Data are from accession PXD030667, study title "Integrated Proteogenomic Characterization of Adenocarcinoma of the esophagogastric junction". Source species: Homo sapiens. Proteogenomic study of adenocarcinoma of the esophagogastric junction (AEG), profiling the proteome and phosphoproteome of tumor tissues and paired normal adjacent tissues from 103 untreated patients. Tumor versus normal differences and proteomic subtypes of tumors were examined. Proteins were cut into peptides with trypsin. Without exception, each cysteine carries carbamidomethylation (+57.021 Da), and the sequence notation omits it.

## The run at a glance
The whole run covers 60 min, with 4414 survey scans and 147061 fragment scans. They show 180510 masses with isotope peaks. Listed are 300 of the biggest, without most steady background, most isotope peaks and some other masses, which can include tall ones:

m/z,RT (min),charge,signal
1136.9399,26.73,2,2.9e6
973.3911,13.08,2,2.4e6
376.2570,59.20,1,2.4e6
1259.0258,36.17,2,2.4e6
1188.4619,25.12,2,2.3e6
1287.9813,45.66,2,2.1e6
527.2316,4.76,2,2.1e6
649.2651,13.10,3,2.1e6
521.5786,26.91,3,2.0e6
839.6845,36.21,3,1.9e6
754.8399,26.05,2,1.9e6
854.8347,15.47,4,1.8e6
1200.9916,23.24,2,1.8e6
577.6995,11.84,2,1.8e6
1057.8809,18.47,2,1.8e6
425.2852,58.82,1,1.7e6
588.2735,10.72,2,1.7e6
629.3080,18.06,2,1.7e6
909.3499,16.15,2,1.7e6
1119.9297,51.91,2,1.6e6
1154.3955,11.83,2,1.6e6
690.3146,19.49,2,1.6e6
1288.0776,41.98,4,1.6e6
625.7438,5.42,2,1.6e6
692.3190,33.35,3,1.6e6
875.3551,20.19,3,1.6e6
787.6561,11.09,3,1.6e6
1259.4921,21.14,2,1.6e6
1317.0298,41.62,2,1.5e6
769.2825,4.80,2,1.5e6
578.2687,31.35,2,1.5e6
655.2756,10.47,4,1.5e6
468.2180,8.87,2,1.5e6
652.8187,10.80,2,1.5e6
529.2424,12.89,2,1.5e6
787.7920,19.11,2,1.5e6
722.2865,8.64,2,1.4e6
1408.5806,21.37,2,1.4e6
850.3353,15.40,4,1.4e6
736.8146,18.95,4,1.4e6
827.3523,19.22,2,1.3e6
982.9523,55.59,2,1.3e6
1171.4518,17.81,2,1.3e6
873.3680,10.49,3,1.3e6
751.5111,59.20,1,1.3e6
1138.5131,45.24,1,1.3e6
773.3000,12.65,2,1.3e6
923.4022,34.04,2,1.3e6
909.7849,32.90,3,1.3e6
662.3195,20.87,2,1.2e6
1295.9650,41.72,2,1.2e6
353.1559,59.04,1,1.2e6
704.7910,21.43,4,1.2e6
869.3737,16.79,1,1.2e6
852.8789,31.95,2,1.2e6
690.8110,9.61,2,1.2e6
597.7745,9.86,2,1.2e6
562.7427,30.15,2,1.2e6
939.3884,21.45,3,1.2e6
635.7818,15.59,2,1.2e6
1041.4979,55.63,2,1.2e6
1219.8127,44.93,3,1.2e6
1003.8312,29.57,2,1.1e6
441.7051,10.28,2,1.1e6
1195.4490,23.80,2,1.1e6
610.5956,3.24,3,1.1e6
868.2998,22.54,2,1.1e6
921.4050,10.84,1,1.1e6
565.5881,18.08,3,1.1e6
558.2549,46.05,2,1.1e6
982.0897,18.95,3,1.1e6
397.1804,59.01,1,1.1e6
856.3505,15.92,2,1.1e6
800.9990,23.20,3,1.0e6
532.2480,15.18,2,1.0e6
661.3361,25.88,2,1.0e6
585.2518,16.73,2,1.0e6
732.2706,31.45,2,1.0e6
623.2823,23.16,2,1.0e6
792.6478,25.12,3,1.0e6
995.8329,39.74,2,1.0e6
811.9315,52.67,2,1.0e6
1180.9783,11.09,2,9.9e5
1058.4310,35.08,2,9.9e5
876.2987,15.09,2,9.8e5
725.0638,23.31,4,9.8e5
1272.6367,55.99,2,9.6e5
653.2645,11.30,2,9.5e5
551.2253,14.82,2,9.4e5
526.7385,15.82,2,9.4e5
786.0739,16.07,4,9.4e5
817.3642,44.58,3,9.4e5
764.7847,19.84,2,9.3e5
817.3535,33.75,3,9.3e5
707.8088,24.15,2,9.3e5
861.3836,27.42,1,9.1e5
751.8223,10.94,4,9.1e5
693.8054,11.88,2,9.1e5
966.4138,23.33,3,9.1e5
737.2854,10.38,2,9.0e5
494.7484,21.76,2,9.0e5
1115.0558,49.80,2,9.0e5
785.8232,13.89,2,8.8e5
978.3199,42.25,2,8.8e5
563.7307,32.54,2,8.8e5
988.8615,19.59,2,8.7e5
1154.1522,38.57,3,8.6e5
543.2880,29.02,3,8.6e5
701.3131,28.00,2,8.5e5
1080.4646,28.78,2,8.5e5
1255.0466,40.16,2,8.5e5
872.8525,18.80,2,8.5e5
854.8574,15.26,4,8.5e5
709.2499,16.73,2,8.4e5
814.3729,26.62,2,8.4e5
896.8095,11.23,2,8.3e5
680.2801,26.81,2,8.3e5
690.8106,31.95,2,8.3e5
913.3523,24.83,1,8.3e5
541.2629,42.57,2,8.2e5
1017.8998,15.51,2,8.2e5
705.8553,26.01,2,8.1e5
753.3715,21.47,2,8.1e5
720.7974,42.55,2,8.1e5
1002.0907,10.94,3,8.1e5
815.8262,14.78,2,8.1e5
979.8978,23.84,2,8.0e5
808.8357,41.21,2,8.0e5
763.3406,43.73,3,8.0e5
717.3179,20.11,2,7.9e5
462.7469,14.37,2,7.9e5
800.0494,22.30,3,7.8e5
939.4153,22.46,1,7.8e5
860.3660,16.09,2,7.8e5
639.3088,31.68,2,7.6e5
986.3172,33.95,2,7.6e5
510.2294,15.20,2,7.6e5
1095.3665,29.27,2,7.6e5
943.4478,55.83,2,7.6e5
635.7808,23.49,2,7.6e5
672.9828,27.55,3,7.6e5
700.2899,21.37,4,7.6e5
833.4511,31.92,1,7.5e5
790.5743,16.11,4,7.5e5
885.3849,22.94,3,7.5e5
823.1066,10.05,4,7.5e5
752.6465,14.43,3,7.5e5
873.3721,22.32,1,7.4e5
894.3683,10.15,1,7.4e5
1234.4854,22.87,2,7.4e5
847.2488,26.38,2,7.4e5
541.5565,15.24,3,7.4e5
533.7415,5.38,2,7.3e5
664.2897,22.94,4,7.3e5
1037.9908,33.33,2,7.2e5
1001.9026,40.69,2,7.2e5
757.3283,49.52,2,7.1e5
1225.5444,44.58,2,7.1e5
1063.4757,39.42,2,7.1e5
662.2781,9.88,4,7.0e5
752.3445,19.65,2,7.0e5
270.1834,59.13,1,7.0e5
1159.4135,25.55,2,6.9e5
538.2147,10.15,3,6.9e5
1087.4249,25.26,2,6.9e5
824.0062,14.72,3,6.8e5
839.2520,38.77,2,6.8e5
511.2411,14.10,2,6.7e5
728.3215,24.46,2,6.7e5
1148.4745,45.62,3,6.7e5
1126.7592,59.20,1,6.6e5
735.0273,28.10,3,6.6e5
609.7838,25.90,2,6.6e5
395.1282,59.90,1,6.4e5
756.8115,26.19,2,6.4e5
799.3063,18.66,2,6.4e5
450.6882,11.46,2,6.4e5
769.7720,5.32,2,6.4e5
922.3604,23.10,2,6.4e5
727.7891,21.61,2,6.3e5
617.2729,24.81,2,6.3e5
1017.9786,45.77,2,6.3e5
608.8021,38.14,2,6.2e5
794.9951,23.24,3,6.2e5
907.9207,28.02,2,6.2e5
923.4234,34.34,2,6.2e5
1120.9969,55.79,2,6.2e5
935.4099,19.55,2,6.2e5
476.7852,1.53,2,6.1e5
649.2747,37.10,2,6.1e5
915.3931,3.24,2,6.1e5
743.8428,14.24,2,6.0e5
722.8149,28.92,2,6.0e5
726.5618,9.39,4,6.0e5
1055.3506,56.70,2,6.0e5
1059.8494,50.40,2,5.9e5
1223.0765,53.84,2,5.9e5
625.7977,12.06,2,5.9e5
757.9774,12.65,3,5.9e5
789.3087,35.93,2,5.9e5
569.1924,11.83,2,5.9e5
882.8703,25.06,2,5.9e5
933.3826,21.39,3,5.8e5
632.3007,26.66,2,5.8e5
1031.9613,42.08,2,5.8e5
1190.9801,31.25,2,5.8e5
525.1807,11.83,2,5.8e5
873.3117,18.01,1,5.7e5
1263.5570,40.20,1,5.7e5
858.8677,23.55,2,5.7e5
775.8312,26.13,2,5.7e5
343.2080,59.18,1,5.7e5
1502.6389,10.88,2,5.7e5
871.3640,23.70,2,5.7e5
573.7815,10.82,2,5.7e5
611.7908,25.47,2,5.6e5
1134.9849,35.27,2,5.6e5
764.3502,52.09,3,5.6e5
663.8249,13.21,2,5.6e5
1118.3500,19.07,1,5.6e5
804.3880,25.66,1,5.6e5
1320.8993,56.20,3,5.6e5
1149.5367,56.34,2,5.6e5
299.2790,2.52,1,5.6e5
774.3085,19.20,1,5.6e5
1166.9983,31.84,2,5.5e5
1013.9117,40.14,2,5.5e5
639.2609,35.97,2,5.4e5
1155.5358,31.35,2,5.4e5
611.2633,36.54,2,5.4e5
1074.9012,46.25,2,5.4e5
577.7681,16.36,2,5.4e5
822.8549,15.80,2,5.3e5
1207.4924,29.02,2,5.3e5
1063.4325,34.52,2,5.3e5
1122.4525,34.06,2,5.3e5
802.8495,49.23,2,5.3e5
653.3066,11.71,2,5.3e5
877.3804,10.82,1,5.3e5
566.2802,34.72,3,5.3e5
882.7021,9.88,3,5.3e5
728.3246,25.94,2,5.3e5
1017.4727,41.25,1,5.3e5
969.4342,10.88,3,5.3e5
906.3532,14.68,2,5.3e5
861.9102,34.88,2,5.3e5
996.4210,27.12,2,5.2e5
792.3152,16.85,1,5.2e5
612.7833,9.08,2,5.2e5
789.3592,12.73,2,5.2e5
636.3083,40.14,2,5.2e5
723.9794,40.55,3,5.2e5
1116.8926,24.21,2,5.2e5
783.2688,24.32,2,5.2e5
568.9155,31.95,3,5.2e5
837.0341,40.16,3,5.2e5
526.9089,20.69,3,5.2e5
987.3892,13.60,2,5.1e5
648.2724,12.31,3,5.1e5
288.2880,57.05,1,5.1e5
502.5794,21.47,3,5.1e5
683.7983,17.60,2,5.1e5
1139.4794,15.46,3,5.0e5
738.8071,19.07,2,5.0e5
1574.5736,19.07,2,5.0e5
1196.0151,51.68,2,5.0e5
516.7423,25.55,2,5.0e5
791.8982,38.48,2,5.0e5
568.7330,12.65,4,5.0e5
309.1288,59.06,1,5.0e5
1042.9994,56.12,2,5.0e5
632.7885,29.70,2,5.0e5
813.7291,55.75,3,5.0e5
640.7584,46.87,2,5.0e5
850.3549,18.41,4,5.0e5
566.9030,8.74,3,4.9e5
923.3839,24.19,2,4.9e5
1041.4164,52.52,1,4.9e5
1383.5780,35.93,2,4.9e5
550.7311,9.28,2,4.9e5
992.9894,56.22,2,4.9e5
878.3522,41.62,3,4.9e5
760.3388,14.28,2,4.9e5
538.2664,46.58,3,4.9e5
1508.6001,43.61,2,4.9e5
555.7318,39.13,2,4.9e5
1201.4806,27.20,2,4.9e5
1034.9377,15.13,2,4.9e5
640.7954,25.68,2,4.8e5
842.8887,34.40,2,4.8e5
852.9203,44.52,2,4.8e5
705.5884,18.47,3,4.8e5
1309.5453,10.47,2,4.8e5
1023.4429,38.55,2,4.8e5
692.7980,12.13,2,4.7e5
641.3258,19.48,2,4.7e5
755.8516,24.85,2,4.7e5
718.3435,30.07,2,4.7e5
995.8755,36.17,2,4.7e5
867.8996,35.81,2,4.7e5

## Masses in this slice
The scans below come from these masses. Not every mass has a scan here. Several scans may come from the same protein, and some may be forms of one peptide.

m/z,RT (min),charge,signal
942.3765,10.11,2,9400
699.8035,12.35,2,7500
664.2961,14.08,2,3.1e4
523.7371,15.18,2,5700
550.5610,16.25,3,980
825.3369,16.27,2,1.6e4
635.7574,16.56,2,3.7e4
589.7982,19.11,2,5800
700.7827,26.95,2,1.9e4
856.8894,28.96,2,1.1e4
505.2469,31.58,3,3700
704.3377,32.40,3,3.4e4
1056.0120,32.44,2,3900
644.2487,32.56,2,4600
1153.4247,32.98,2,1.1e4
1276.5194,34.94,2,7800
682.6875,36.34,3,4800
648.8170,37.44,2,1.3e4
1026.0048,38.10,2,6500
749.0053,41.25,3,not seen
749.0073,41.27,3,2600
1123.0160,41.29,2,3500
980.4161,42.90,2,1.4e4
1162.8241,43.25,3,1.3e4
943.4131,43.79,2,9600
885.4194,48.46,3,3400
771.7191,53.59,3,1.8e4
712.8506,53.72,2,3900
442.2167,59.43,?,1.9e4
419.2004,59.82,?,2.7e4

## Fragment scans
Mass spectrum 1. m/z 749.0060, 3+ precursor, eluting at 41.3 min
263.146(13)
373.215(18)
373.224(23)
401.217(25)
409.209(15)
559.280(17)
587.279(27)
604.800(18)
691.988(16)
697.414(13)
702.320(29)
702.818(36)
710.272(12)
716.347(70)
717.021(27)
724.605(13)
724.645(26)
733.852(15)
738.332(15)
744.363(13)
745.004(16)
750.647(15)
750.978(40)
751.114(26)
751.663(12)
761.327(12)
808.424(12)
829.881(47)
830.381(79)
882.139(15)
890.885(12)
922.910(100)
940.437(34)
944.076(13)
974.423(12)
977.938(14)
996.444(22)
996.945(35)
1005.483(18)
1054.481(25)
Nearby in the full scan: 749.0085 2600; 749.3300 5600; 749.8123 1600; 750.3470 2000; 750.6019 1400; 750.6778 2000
Assignments:
y13++	702.320
y16++ +PSA	829.881
y18++ +GE	922.910
y19++ +F	996.444
b4	401.217
b6 +GE	587.279
y12-H3PO4++	604.800
a4	373.224
precursor-H3PO4+++	716.347
y13++ M+1	702.818
y16++ M+1	830.381
y19++ M+1	996.945
Putative IDs:
* GPVFGEPSAPPHTSGVS[Phospho]LGESR (0.40)
* GPVFGEPSAPPHTS[Phospho]GVSLGESR (0.10)
* another sequence or form (0.50)
These differ only in where the modification sits.
Source protein: Single Ig IL-1-related receptor (SIGIRR, Q6IA17), if the peptide is right

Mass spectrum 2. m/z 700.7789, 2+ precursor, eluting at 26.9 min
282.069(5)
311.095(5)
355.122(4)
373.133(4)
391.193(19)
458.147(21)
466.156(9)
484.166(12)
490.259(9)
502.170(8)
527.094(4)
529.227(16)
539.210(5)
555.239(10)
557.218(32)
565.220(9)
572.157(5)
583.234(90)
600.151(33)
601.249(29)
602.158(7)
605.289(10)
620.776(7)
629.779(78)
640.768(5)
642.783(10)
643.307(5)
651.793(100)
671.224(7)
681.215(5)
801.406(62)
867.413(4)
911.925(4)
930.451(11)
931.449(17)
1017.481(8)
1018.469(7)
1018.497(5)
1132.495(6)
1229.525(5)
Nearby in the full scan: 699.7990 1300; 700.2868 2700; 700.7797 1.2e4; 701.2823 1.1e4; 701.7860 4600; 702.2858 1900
Assignments:
y3 +ESR	391.193
y4 +V	490.259
y5 +D	605.289
y7 +VP	801.406
y8 +E	930.451
y9 +S	1017.481
y10 +D	1132.495
b5	600.151
b4-H3PO4	373.133
b5-H3PO4	502.170
b6-H3PO4	601.249
b6-H2O	681.215
a5	572.157
precursor-H3PO4++	651.793
Putative IDs:
* TS[Phospho]DSEVPDVESR (0.70)
* T[Phospho]SDSEVPDVESR (0.25)
These differ only in where the modification sits.
Source protein: Protein phosphatase 1 regulatory subunit 21 (PPP1R21, Q6ZMI0)

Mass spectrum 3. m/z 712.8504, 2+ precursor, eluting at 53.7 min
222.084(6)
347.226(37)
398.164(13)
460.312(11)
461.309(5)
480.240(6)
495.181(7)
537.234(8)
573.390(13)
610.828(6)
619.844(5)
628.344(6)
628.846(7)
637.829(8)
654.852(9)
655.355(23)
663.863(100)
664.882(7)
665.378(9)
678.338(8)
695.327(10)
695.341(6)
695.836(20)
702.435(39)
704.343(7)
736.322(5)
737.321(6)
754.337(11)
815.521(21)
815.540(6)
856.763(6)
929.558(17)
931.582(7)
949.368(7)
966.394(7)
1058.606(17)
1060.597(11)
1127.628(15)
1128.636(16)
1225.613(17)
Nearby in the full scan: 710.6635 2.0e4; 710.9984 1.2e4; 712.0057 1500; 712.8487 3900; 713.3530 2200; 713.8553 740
Assignments:
y3 +SLK	347.226
y4 +L	460.312
y5 +L	573.390
y6 +E	702.435
y7 +L	815.521
y8 +N	929.558
y9 +E	1058.606
y10 +S[Phospho]	1225.613
y10-H3PO4	1127.628
y11-H3PO4++	628.344
b4-H3PO4	398.164
b7-H3PO4	754.337
precursor-H3PO4++	663.863
precursor-NH3++	704.343
y11-H3PO4++ M+1	628.846
y10-H3PO4 M+1	1128.636
Putative IDs:
* AQS[Phospho]ENLELLSLK (0.99)
Source protein: Hyccin (HYCC1, Q9BYI3)

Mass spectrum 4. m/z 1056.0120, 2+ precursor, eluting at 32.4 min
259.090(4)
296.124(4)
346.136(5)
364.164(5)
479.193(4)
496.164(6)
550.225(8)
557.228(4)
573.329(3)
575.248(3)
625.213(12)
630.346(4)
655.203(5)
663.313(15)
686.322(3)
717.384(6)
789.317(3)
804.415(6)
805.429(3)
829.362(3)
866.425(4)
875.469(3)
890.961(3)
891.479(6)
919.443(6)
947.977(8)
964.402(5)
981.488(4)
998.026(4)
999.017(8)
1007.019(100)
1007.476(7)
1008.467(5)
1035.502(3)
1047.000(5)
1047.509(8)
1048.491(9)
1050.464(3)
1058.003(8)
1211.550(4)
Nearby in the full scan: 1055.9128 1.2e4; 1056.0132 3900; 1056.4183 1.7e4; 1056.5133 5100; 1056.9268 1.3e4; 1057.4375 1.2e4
Assignments:
y3 +CGK	364.164
y4 +D	479.193
y5 +A	550.225
y6 +I	663.313
y8 +VI	875.469
y16++	947.977
b5	655.203
b5-H3PO4	557.228
precursor-H3PO4++	1007.019
precursor-H2O++	1047.000
precursor-NH3++	1047.509
Putative IDs:
* TDS[Phospho]RDKPLKDVIIADCGK (0.65)
* T[Phospho]DSRDKPLKDVIIADCGK (0.25)
These differ only in where the modification sits.
Source protein: Peptidyl-prolyl cis-trans isomerase B (PPIB, P23284)

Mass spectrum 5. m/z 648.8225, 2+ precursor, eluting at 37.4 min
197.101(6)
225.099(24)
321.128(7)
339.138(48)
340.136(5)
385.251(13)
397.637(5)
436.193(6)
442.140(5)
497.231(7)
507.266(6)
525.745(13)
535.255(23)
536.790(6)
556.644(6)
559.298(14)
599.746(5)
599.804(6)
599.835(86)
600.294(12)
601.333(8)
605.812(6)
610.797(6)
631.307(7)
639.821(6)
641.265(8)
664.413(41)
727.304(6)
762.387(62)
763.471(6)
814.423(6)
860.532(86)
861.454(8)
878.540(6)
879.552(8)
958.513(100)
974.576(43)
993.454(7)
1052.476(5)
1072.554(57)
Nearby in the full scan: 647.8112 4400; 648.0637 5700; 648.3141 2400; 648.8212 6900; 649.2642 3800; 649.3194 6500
Assignments:
y3 +PLR	385.251
y6 +PLS[Phospho]	762.387
y7 +V	861.454
y8 +P	958.513
y9 +N	1072.554
y9++	536.790
b2 +SH	225.099
b3 +N	339.138
b4 +P	436.193
b5 +V	535.255
y6-H3PO4	664.413
y7-H3PO4	763.471
y8-H3PO4	860.532
y9-H3PO4	974.576
b3-H2O	321.128
b8-H3PO4	814.423
a2	197.101
a5	507.266
precursor-H3PO4++	599.835
precursor-H2O++	639.821
Putative IDs:
* SHNPVPLS[Phospho]PLR (0.99)
Source protein: Rap guanine nucleotide exchange factor 3 (RAPGEF3, O95398)

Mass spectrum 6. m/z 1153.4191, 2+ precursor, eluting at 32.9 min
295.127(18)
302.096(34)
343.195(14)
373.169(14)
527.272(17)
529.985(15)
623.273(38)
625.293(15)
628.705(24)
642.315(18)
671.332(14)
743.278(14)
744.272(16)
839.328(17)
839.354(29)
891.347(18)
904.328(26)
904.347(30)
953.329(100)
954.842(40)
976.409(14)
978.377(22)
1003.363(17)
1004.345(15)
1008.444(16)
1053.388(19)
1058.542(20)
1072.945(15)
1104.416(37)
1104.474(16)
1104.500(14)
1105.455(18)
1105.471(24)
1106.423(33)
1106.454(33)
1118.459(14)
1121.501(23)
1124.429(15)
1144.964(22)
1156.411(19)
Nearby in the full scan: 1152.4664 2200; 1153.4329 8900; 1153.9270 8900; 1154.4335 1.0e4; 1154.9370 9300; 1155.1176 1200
Assignments: none made
Putative IDs: none found

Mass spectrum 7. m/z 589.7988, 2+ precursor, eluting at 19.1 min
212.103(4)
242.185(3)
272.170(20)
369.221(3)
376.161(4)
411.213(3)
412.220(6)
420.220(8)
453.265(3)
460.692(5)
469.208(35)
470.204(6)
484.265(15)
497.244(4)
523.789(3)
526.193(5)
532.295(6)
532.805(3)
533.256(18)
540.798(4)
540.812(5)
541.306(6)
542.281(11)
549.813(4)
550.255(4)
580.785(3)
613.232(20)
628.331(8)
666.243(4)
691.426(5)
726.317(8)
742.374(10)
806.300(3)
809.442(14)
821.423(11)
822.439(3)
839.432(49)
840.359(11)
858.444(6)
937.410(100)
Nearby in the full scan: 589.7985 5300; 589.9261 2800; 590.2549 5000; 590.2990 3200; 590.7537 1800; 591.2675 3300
Assignments:
y2 +PR	272.170
y5 +SSS[Phospho]	613.232
y6 +L	726.317
y7 +N	840.359
y8 +P	937.410
y8++	469.208
y9++ +K	533.256
b2 +IK	242.185
y7-H3PO4	742.374
y8-H3PO4	839.432
y8-H3PO4++	420.220
y8-NH3++	460.692
y9-H3PO4++	484.265
b8-H3PO4	809.442
precursor-H3PO4++	540.812
int(PN)	212.103
int(PNLS)	412.220
int(PNLSSS[Phospho])	666.243
Putative IDs:
* IKPNLSSS[Phospho]PR (0.90)
Source protein: Isoform 3 of Ligand-dependent corepressor (LCOR, Q96JN0-3)

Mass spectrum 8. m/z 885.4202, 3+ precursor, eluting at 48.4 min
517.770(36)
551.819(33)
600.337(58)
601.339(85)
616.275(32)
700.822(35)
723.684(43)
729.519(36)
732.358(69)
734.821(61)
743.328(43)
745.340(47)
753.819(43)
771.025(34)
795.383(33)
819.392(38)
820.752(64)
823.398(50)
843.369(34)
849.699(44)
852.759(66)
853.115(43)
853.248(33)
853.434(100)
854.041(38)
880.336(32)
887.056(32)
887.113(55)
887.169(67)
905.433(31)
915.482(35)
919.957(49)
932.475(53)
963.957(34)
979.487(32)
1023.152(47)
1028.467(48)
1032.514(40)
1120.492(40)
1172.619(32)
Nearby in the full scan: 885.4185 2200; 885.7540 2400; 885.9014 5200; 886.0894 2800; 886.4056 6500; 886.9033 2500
Assignments:
y9-H3PO4	853.434
b17-NH3++	979.487
precursor-H3PO4+++	852.759
Putative IDs:
* RASLEEIENHPWLQGVDPS[Phospho]PATK (0.55)
* TEVETREIGVGCDLLPS[Phospho]QTGRTR (0.15)
* another sequence or form (0.30)
Source protein: SNF-related serine/threonine-protein kinase (SNRK, Q9NRH2), if the peptide is right

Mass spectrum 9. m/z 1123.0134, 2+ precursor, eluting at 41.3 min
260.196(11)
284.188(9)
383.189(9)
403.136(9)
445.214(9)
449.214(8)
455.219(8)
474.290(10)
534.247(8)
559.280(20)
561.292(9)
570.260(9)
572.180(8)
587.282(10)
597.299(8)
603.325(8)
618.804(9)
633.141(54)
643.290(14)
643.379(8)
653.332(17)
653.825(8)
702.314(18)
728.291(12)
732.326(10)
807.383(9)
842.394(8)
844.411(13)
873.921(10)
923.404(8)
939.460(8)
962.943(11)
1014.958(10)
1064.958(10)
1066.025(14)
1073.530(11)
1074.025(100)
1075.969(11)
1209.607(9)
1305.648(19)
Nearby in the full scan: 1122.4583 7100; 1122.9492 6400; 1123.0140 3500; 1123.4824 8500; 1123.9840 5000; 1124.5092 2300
Assignments:
y5	561.292
y6 +S[Phospho]	728.291
y13++	702.314
b6	587.282
b9 +PSA	842.394
b10 +P	939.460
y13-H3PO4	1305.648
y13-H3PO4++	653.332
y18-H3PO4++	873.921
a6	559.280
precursor-H3PO4++	1074.025
Putative IDs:
* GPVFGEPSAPPHTSGVS[Phospho]LGESR (0.70)
* GPVFGEPSAPPHTSGVSLGES[Phospho]R (0.10)
* GPVFGEPSAPPHTS[Phospho]GVSLGESR (0.10)
* another sequence or form (0.10)
These differ only in where the modification sits.
Source protein: Single Ig IL-1-related receptor (SIGIRR, Q6IA17)

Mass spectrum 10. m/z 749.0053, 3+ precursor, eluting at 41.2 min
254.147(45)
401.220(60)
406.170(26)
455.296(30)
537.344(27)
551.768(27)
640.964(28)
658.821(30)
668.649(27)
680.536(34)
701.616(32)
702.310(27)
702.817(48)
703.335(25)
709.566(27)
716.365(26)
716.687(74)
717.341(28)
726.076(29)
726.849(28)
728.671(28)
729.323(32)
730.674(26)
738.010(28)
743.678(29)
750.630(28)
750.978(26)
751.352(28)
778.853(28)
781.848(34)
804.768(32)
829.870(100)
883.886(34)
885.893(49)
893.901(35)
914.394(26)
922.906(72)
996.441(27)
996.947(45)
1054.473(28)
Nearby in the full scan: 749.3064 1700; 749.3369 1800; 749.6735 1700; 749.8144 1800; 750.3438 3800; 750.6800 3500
Assignments:
y13++	702.310
y16++ +PSA	829.870
y18++ +GE	922.906
y19++ +F	996.441
b3 +GPV	254.147
b4 +F	401.220
y14-NH3++	729.323
y17-NH3++	885.893
y18-NH3++	914.394
precursor-H3PO4+++	716.365
y19++ M+1	996.947
Putative IDs:
* GPVFGEPSAPPHTSGVS[Phospho]LGESR (0.40)
* GPVFGEPSAPPHTS[Phospho]GVSLGESR (0.15)
* another sequence or form (0.45)
These differ only in where the modification sits.
Source protein: Single Ig IL-1-related receptor (SIGIRR, Q6IA17), if the peptide is right

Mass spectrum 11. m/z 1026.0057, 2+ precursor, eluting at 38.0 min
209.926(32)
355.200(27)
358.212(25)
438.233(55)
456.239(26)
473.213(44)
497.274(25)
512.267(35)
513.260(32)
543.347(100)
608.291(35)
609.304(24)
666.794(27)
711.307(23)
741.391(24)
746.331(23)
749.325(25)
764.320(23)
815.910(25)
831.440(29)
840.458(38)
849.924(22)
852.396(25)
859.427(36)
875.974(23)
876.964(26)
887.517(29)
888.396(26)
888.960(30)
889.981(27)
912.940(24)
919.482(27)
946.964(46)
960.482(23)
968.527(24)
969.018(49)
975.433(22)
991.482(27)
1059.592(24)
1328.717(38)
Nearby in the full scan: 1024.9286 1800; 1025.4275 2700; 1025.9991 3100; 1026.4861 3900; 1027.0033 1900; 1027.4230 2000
Assignments:
y5	543.347
y18++	946.964
b4	355.200
b5 +T	456.239
b8 +TSP	741.391
b5-H2O	438.233
Putative IDs:
* ASPVTTSPTAATT[Phospho]QNPVLSK (0.30)
* ASPVTTS[Phospho]PTAATTQNPVLSK (0.30)
* ASPVTTSPTAAT[Phospho]TQNPVLSK (0.20)
* another sequence or form (0.20)
These differ only in where the modification sits.
Source protein: Isoform 3 of Ligand-dependent corepressor (LCOR, Q96JN0-3) (or a close relative), if the peptide is right

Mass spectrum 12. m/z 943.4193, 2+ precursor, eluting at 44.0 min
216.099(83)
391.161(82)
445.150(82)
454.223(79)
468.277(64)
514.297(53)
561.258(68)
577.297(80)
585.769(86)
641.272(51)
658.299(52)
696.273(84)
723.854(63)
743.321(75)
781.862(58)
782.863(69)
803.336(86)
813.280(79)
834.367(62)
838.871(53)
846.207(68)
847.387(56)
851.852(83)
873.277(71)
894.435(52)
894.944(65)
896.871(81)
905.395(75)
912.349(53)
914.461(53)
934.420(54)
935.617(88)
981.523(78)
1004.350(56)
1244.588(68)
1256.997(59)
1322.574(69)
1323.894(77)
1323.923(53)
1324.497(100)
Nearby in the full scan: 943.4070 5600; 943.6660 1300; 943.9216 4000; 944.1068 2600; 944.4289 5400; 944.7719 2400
Assignments: none made
Putative IDs: unidentified

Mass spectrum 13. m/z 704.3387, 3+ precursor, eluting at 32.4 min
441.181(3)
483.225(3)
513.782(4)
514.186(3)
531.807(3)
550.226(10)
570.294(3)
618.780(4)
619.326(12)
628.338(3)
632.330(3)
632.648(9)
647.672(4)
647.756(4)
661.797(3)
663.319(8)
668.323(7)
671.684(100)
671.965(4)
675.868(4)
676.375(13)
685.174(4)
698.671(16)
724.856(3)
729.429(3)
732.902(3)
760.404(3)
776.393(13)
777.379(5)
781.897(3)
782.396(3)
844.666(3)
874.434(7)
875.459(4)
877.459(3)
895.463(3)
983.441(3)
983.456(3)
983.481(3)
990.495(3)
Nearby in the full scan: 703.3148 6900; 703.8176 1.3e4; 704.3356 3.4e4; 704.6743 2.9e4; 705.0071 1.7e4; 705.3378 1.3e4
Assignments:
y5	550.226
y6 +I	663.319
y7 +I	776.393
y8 +V	875.459
y9 +D	990.495
b10++	618.780
b11++ +V	668.323
b12++ +I	724.856
b15++ +IAD	874.434
b8-H3PO4	895.463
b11-H3PO4++	619.326
b12-H3PO4++	675.868
precursor-H3PO4+++	671.684
precursor-NH3+++	698.671
Putative IDs:
* TDS[Phospho]RDKPLKDVIIADCGK (0.60)
* T[Phospho]DSRDKPLKDVIIADCGK (0.25)
These differ only in where the modification sits.
Source protein: Peptidyl-prolyl cis-trans isomerase B (PPIB, P23284)

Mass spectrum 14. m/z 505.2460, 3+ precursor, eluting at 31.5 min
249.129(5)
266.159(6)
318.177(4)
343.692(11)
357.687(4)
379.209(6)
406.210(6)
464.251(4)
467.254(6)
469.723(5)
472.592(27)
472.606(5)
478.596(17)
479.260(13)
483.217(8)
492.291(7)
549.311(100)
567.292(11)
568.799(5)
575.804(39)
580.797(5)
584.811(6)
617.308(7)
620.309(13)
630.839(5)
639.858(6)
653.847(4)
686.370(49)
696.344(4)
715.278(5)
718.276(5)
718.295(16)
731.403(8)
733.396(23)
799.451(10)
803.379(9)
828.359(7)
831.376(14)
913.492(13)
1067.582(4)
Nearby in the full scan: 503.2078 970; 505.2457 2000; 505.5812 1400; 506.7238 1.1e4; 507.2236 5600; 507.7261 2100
Assignments:
y3 +FGR	379.209
y4 +L	492.291
y5 +G	549.311
y6 +H	686.370
y6++	343.692
y7 +L	799.451
y8 +N	913.492
y10 +GP	1067.582
b2 +HK	266.159
b6	715.278
b7 +L	828.359
b8++ +H	483.217
y11-H3PO4++	575.804
y12-H3PO4++	639.858
b2-NH3	249.129
b4-H3PO4	406.210
b6-H3PO4	617.308
precursor-H3PO4+++	472.592
int(GLF)	318.177
Putative IDs:
* HKT[Phospho]GPNLHGLFGR (0.99)
Source protein: Cytochrome c (CYCS, P99999)

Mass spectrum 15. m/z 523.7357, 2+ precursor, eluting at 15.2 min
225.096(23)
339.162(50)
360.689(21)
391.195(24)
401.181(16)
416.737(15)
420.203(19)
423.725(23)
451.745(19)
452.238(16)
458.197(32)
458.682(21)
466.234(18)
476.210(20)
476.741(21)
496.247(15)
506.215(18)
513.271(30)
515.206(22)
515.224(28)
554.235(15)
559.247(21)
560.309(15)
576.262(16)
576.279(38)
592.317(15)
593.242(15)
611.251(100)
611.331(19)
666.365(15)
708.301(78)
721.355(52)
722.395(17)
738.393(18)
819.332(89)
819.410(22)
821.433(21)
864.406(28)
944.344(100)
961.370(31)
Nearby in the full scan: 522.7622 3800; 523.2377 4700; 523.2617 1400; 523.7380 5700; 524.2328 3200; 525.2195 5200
Assignments:
y5	611.251
y6 +P	708.301
b4	339.162
y5-H3PO4	513.271
y5-H2O	593.242
b7-H3PO4	576.279
precursor-NH3++	515.224
Putative IDs:
* GPSPPAS[Phospho]PTR (0.70)
* GPSPPASPT[Phospho]R (0.20)
These differ only in where the modification sits.
Source protein: Serine/threonine-protein kinase N3 (PKN3, Q6P5Z2)

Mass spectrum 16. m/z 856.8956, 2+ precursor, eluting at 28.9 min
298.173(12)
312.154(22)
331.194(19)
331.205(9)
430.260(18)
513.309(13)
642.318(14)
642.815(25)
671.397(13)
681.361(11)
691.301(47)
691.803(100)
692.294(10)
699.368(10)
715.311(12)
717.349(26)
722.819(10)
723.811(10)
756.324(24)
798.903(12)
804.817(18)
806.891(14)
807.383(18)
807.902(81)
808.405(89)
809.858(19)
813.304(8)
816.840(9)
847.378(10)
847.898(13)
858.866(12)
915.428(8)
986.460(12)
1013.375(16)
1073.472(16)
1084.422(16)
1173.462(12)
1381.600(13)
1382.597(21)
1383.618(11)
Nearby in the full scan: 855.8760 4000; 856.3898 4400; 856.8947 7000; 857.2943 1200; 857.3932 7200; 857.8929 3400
Assignments:
y3 +PSK	331.194
y4 +V	430.260
y7 +AGL	671.397
b7	813.304
b14	1382.597
b14++	691.803
b14-H3PO4++	642.815
precursor-H3PO4++	807.902
precursor-H2O++	847.898
precursor-H3PO4++ M+1	808.405
Putative IDs:
* RSS[Phospho]SLSDGGDAGLVPSK (0.45)
* RS[Phospho]SSLSDGGDAGLVPSK (0.40)
* another sequence or form (0.15)
These differ only in where the modification sits.
Source protein: Immediate early response gene 2 protein (IER2, Q9BTL4), if the peptide is right

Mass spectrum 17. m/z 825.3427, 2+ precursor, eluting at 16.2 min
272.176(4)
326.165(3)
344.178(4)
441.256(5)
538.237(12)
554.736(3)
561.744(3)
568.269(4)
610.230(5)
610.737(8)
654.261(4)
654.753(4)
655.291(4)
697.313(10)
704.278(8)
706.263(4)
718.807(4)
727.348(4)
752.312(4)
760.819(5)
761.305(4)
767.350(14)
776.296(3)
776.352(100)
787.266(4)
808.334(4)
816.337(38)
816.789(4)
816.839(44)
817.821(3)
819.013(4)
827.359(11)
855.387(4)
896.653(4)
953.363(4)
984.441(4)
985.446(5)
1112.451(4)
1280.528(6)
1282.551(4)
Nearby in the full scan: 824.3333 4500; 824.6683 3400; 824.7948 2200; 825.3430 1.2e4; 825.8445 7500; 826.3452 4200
Assignments:
y2 +PR	272.176
y4 +VS[Phospho]	538.237
y9	953.363
y11++ +HE	610.230
y13++ +TS	704.278
y14++ +I	760.819
b3 +EIT	344.178
b5 +SH	568.269
b6 +E	697.313
b11	1112.451
y9-H3PO4	855.387
y10-H3PO4	984.441
y13-H3PO4++	655.291
y14-NH3++	752.312
b3-H2O	326.165
b7-H2O	808.334
b13-H3PO4	1280.528
precursor-H3PO4++	776.352
precursor-H2O++	816.337
precursor-NH3++	816.839
y10-H3PO4 M+1	985.446
Putative IDs:
* EITSHEEGGGDVS[Phospho]PR (0.99)
Source protein: Isoform 3 of Ligand-dependent corepressor (LCOR, Q96JN0-3)

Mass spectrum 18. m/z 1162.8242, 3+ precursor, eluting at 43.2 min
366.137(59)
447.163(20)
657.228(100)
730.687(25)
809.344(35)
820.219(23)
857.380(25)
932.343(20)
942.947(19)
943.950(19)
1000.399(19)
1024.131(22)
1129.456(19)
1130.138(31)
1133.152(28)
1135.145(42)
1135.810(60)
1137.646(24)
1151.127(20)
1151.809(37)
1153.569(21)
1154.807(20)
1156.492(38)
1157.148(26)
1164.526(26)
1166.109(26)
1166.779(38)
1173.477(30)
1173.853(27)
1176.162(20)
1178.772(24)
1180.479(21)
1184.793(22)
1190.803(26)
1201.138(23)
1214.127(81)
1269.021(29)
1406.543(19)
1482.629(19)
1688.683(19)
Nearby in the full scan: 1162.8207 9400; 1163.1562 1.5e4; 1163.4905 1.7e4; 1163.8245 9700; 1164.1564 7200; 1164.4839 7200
Assignments: none made
Putative IDs: no peptide assigned

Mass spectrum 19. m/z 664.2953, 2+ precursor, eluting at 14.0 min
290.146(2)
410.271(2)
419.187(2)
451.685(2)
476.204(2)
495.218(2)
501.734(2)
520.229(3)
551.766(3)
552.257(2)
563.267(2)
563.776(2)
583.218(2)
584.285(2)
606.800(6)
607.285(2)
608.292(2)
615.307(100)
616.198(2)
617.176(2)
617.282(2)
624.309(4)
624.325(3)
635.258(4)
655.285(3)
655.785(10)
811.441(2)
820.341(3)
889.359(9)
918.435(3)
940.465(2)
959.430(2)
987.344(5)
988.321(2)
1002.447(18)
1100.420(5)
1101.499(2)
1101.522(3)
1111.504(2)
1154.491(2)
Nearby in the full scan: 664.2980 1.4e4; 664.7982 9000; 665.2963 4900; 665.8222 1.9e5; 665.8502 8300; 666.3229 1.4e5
Assignments:
y2 +DR	290.146
y3 +E	419.187
y4 +T	520.229
y5 +D	635.258
y7 +GQ	820.341
y8 +S[Phospho]	987.344
y9 +L	1100.420
y8-H3PO4	889.359
y9-H3PO4	1002.447
y9-H3PO4++	501.734
y10-H3PO4	1101.522
b4-H3PO4	410.271
b8-H3PO4	811.441
b9-H3PO4	940.465
precursor-H3PO4++	615.307
precursor-H2O++	655.285
precursor-NH3++	655.785
Putative IDs:
* KVLS[Phospho]GQDTEDR (0.99)
Source protein: Vesicle transport protein SFT2B (SFT2D2, O95562)

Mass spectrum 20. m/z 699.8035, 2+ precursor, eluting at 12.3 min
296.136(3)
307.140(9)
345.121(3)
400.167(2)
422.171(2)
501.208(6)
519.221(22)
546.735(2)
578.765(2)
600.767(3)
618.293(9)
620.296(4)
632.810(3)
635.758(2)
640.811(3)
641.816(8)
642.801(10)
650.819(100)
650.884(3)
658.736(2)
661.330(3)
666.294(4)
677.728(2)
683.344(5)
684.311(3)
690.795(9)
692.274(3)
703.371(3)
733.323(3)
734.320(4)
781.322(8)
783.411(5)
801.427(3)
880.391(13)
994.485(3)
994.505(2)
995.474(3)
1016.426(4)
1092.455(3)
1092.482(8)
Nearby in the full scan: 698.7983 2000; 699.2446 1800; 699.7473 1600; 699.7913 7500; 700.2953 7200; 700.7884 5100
Assignments:
y2 +CK	307.140
y3 +D	422.171
y4 +P	519.221
y5 +V	618.293
y6 +D	733.323
y10++	635.758
b5	666.294
b6 +D	781.322
b7 +V	880.391
b9 +PD	1092.482
b9++	546.735
y4-H2O	501.208
y9-H3PO4	1016.426
b6-H3PO4	683.344
b9-H3PO4	994.505
precursor-H3PO4++	650.819
precursor-H2O++	690.795
Putative IDs:
* KRVS[Phospho]DDVPDCK (0.99)
Source protein: Integrator complex subunit 9 (INTS9, Q9NV88)

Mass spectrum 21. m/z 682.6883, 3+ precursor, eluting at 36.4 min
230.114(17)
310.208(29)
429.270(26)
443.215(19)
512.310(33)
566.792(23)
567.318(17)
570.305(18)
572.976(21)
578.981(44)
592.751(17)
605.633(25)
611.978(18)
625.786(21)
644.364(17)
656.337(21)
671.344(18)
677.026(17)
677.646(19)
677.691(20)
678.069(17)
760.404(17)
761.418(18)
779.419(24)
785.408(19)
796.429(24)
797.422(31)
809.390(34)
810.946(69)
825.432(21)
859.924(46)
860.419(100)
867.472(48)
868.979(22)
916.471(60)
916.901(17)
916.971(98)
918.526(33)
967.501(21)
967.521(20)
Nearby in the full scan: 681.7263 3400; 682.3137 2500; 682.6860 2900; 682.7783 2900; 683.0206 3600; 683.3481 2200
Assignments:
y8	796.429
y16++	859.924
y17++ +L	916.471
b4	429.270
y17-H3PO4++	867.472
b5-H2O	512.310
y17++ M+1	916.971
Putative IDs:
* LTLTTSQS[Phospho]LPKPSSHGLAK (0.45)
* LTLTTS[Phospho]QSLPKPSSHGLAK (0.10)
* another sequence or form (0.45)
These differ only in where the modification sits.
Source protein: Hyccin (HYCC1, Q9BYI3), if the peptide is right

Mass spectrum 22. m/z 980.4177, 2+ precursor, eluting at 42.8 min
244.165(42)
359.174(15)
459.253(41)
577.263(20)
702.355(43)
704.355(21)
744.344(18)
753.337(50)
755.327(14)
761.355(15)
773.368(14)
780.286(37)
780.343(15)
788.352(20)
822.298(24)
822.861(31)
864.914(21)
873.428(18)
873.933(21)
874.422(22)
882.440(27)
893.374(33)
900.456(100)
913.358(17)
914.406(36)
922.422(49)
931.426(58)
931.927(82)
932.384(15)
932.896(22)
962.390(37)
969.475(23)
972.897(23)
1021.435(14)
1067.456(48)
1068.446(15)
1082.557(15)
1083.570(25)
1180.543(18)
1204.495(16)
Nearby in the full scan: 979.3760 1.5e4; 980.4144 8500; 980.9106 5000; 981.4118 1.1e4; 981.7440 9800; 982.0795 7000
Assignments: none made
Putative IDs: unassigned

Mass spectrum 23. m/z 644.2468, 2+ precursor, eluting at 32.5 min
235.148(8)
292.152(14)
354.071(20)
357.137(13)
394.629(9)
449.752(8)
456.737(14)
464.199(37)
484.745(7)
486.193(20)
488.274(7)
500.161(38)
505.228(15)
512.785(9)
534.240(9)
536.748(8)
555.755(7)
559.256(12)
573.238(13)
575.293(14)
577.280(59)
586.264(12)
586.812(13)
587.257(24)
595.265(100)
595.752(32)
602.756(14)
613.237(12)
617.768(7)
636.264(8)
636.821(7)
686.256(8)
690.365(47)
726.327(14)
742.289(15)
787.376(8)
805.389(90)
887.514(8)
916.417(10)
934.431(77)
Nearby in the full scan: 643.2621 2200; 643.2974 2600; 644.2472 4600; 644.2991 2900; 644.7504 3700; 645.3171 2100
Assignments:
y4	464.199
y5 +I	577.280
y6 +L	690.365
y7 +D	805.389
y8 +E	934.431
b3 +S[Phospho]DA	354.071
y7-H2O	787.376
y8-H2O	916.417
b5-H3PO4	500.161
b6-H3PO4	613.237
b7-H3PO4	726.327
precursor-H3PO4++	595.265
Putative IDs:
* S[Phospho]DAEDLIDDSK (0.99)
Source protein: Microspherule protein 1 (MCRS1, Q96EZ8)

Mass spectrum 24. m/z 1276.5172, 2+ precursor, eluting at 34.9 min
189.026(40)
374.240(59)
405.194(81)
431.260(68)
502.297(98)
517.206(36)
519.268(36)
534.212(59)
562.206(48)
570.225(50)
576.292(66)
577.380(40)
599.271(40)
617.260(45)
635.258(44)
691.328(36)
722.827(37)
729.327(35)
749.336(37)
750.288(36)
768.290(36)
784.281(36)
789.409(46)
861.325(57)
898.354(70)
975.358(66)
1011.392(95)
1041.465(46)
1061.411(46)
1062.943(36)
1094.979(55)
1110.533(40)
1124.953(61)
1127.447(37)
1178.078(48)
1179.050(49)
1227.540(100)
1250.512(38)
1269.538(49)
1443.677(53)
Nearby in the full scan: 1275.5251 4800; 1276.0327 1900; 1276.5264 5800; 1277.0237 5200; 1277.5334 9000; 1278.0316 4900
Assignments:
y4	374.240
y5 +G	431.260
y6 +A	502.297
y9 +SEA	789.409
y21++	1124.953
b9	1011.392
b5-H2O	534.212
b6-H2O	635.258
b7-H2O	750.288
Putative IDs:
* ESSTFTDENPSET[Phospho]EESEAAGGIGK (0.50)
* ESSTFTDENPS[Phospho]ETEESEAAGGIGK (0.30)
* ESSTFTDENPSETEES[Phospho]EAAGGIGK (0.10)
* another sequence or form (0.10)
These differ only in where the modification sits.
Source protein: Isoform 3 of Ligand-dependent corepressor (LCOR, Q96JN0-3)

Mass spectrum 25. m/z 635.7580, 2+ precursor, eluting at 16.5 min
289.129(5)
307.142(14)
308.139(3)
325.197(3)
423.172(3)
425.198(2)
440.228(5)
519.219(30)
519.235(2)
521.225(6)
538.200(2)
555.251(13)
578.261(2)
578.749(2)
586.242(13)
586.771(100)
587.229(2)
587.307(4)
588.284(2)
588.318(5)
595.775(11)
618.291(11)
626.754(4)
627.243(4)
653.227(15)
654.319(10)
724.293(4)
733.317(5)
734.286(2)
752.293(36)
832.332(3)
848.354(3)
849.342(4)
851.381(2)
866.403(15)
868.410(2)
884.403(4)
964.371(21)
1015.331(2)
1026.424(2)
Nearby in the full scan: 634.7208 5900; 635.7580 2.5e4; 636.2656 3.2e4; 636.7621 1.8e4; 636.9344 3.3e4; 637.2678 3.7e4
Compared with scan 20, the neutral mass is about 128.09 Da lighter. The peaks in common include scan 20's y2, y4, y5 and y6. Shifted by that mass: scan 20's b5 to 538.200 (b4 here), b6 to 653.227 (b5 here), b7 to 752.293 (b6 here), b9 to 964.371 (b8 here).
Assignments:
y2 +CK	307.142
y4 +PD	519.219
y5 +V	618.291
y6 +D	733.317
y7 +D	848.354
y8 +S[Phospho]	1015.331
b3 +RVS[Phospho]	423.172
b4 +D	538.200
b5 +D	653.227
b6 +V	752.293
b7 +P	849.342
b8 +D	964.371
y2-H2O	289.129
b3-H3PO4	325.197
b4-H3PO4	440.228
b5-H3PO4	555.251
b6-H3PO4	654.319
b6-H2O	734.286
b7-NH3	832.332
b8-H3PO4	866.403
b9-H3PO4	1026.424
a6	724.293
precursor-H3PO4++	586.771
precursor-H2O++	626.754
precursor-NH3++	627.243
Putative IDs:
* RVS[Phospho]DDVPDCK (0.99)
Source protein: Integrator complex subunit 9 (INTS9, Q9NV88)

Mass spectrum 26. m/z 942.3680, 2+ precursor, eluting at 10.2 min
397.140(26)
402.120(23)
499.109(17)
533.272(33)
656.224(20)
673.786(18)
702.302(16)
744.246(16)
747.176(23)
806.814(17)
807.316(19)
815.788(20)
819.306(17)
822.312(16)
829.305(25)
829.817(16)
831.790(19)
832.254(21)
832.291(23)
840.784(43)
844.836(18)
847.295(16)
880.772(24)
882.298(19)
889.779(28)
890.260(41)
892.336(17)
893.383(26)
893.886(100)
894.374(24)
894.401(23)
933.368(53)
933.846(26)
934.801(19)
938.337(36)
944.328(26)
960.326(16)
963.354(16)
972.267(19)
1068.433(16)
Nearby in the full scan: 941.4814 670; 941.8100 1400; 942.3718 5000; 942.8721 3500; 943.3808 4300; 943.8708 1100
Assignments:
y6	533.272
y17++	806.814
b9	963.354
precursor-H3PO4++	893.383
precursor-H2O++	933.368
precursor-NH3++	933.846
y17++ M+1	807.316
Putative IDs:
* RDSS[Phospho]EGPPGSEGDGGGQSK (0.25)
* RDS[Phospho]SEGPPGSEGDGGGQSK (0.15)
* RDSSEGPPGS[Phospho]EGDGGGQSK (0.10)
* another sequence or form (0.50)
These differ only in where the modification sits.
Source protein: SNF-related serine/threonine-protein kinase (SNRK, Q9NRH2), if the peptide is right

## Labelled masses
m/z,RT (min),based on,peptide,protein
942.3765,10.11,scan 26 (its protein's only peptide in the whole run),RDSS[Phospho]EGPPGSEGDGGGQSK (only a guess),"SNRK, if the peptide is right (rests on one peptide)"
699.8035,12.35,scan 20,KRVS[Phospho]DDVPDCK,INTS9
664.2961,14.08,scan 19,KVLS[Phospho]GQDTEDR,SFT2D2
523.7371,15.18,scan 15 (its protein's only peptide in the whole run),GPSPPAS[Phospho]PTR (site uncertain),PKN3 (rests on one peptide)
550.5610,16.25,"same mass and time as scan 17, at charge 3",EITSHEEGGGDVS[Phospho]PR,LCOR
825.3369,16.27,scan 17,EITSHEEGGGDVS[Phospho]PR,LCOR
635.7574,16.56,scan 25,RVS[Phospho]DDVPDCK,INTS9
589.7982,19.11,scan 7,IKPNLSSS[Phospho]PR,LCOR
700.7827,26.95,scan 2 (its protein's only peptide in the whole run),TS[Phospho]DSEVPDVESR (site uncertain),PPP1R21 (rests on one peptide)
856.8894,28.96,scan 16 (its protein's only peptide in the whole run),RSS[Phospho]SLSDGGDAGLVPSK (only a guess),"IER2, if the peptide is right (rests on one peptide)"
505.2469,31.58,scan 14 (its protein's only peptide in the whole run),HKT[Phospho]GPNLHGLFGR,CYCS (rests on one peptide)
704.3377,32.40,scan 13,TDS[Phospho]RDKPLKDVIIADCGK (site uncertain),PPIB
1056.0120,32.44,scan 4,TDS[Phospho]RDKPLKDVIIADCGK (site uncertain),PPIB
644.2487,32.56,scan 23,S[Phospho]DAEDLIDDSK,MCRS1
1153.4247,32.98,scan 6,unknown,-
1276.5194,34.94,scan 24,ESSTFTDENPSET[Phospho]EESEAAGGIGK (site uncertain),LCOR
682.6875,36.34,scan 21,LTLTTSQS[Phospho]LPKPSSHGLAK (only a guess),"HYCC1, if the peptide is right"
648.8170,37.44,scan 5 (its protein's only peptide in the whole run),SHNPVPLS[Phospho]PLR,RAPGEF3 (rests on one peptide)
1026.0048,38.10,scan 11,ASPVTTSPTAATT[Phospho]QNPVLSK (only a guess),"LCOR (or a close relative), if the peptide is right"
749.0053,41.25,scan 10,GPVFGEPSAPPHTSGVS[Phospho]LGESR (only a guess),"SIGIRR, if the peptide is right"
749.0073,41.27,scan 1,GPVFGEPSAPPHTSGVS[Phospho]LGESR (only a guess),"SIGIRR, if the peptide is right"
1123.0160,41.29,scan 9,GPVFGEPSAPPHTSGVS[Phospho]LGESR (site uncertain),SIGIRR
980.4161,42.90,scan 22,unknown,-
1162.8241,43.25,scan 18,unknown,-
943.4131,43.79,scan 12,unknown,-
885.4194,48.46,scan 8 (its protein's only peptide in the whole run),RASLEEIENHPWLQGVDPS[Phospho]PATK (uncertain),"SNRK, if the peptide is right (rests on one peptide)"
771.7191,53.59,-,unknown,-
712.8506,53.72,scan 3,AQS[Phospho]ENLELLSLK,HYCC1
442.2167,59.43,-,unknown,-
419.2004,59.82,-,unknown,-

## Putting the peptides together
- Scans 7, 17 and 24: 3 peptides of Isoform 3 of Ligand-dependent corepressor (LCOR, Q96JN0-3). These scans cover residues 571-585, 598-607 and 749-772 of its 1557 residues. Scan 11 may belong here too.
- Scans 20 and 25: 2 peptides of Integrator complex subunit 9 (INTS9, Q9NV88). These scans cover residues 569-579 of its 658 residues.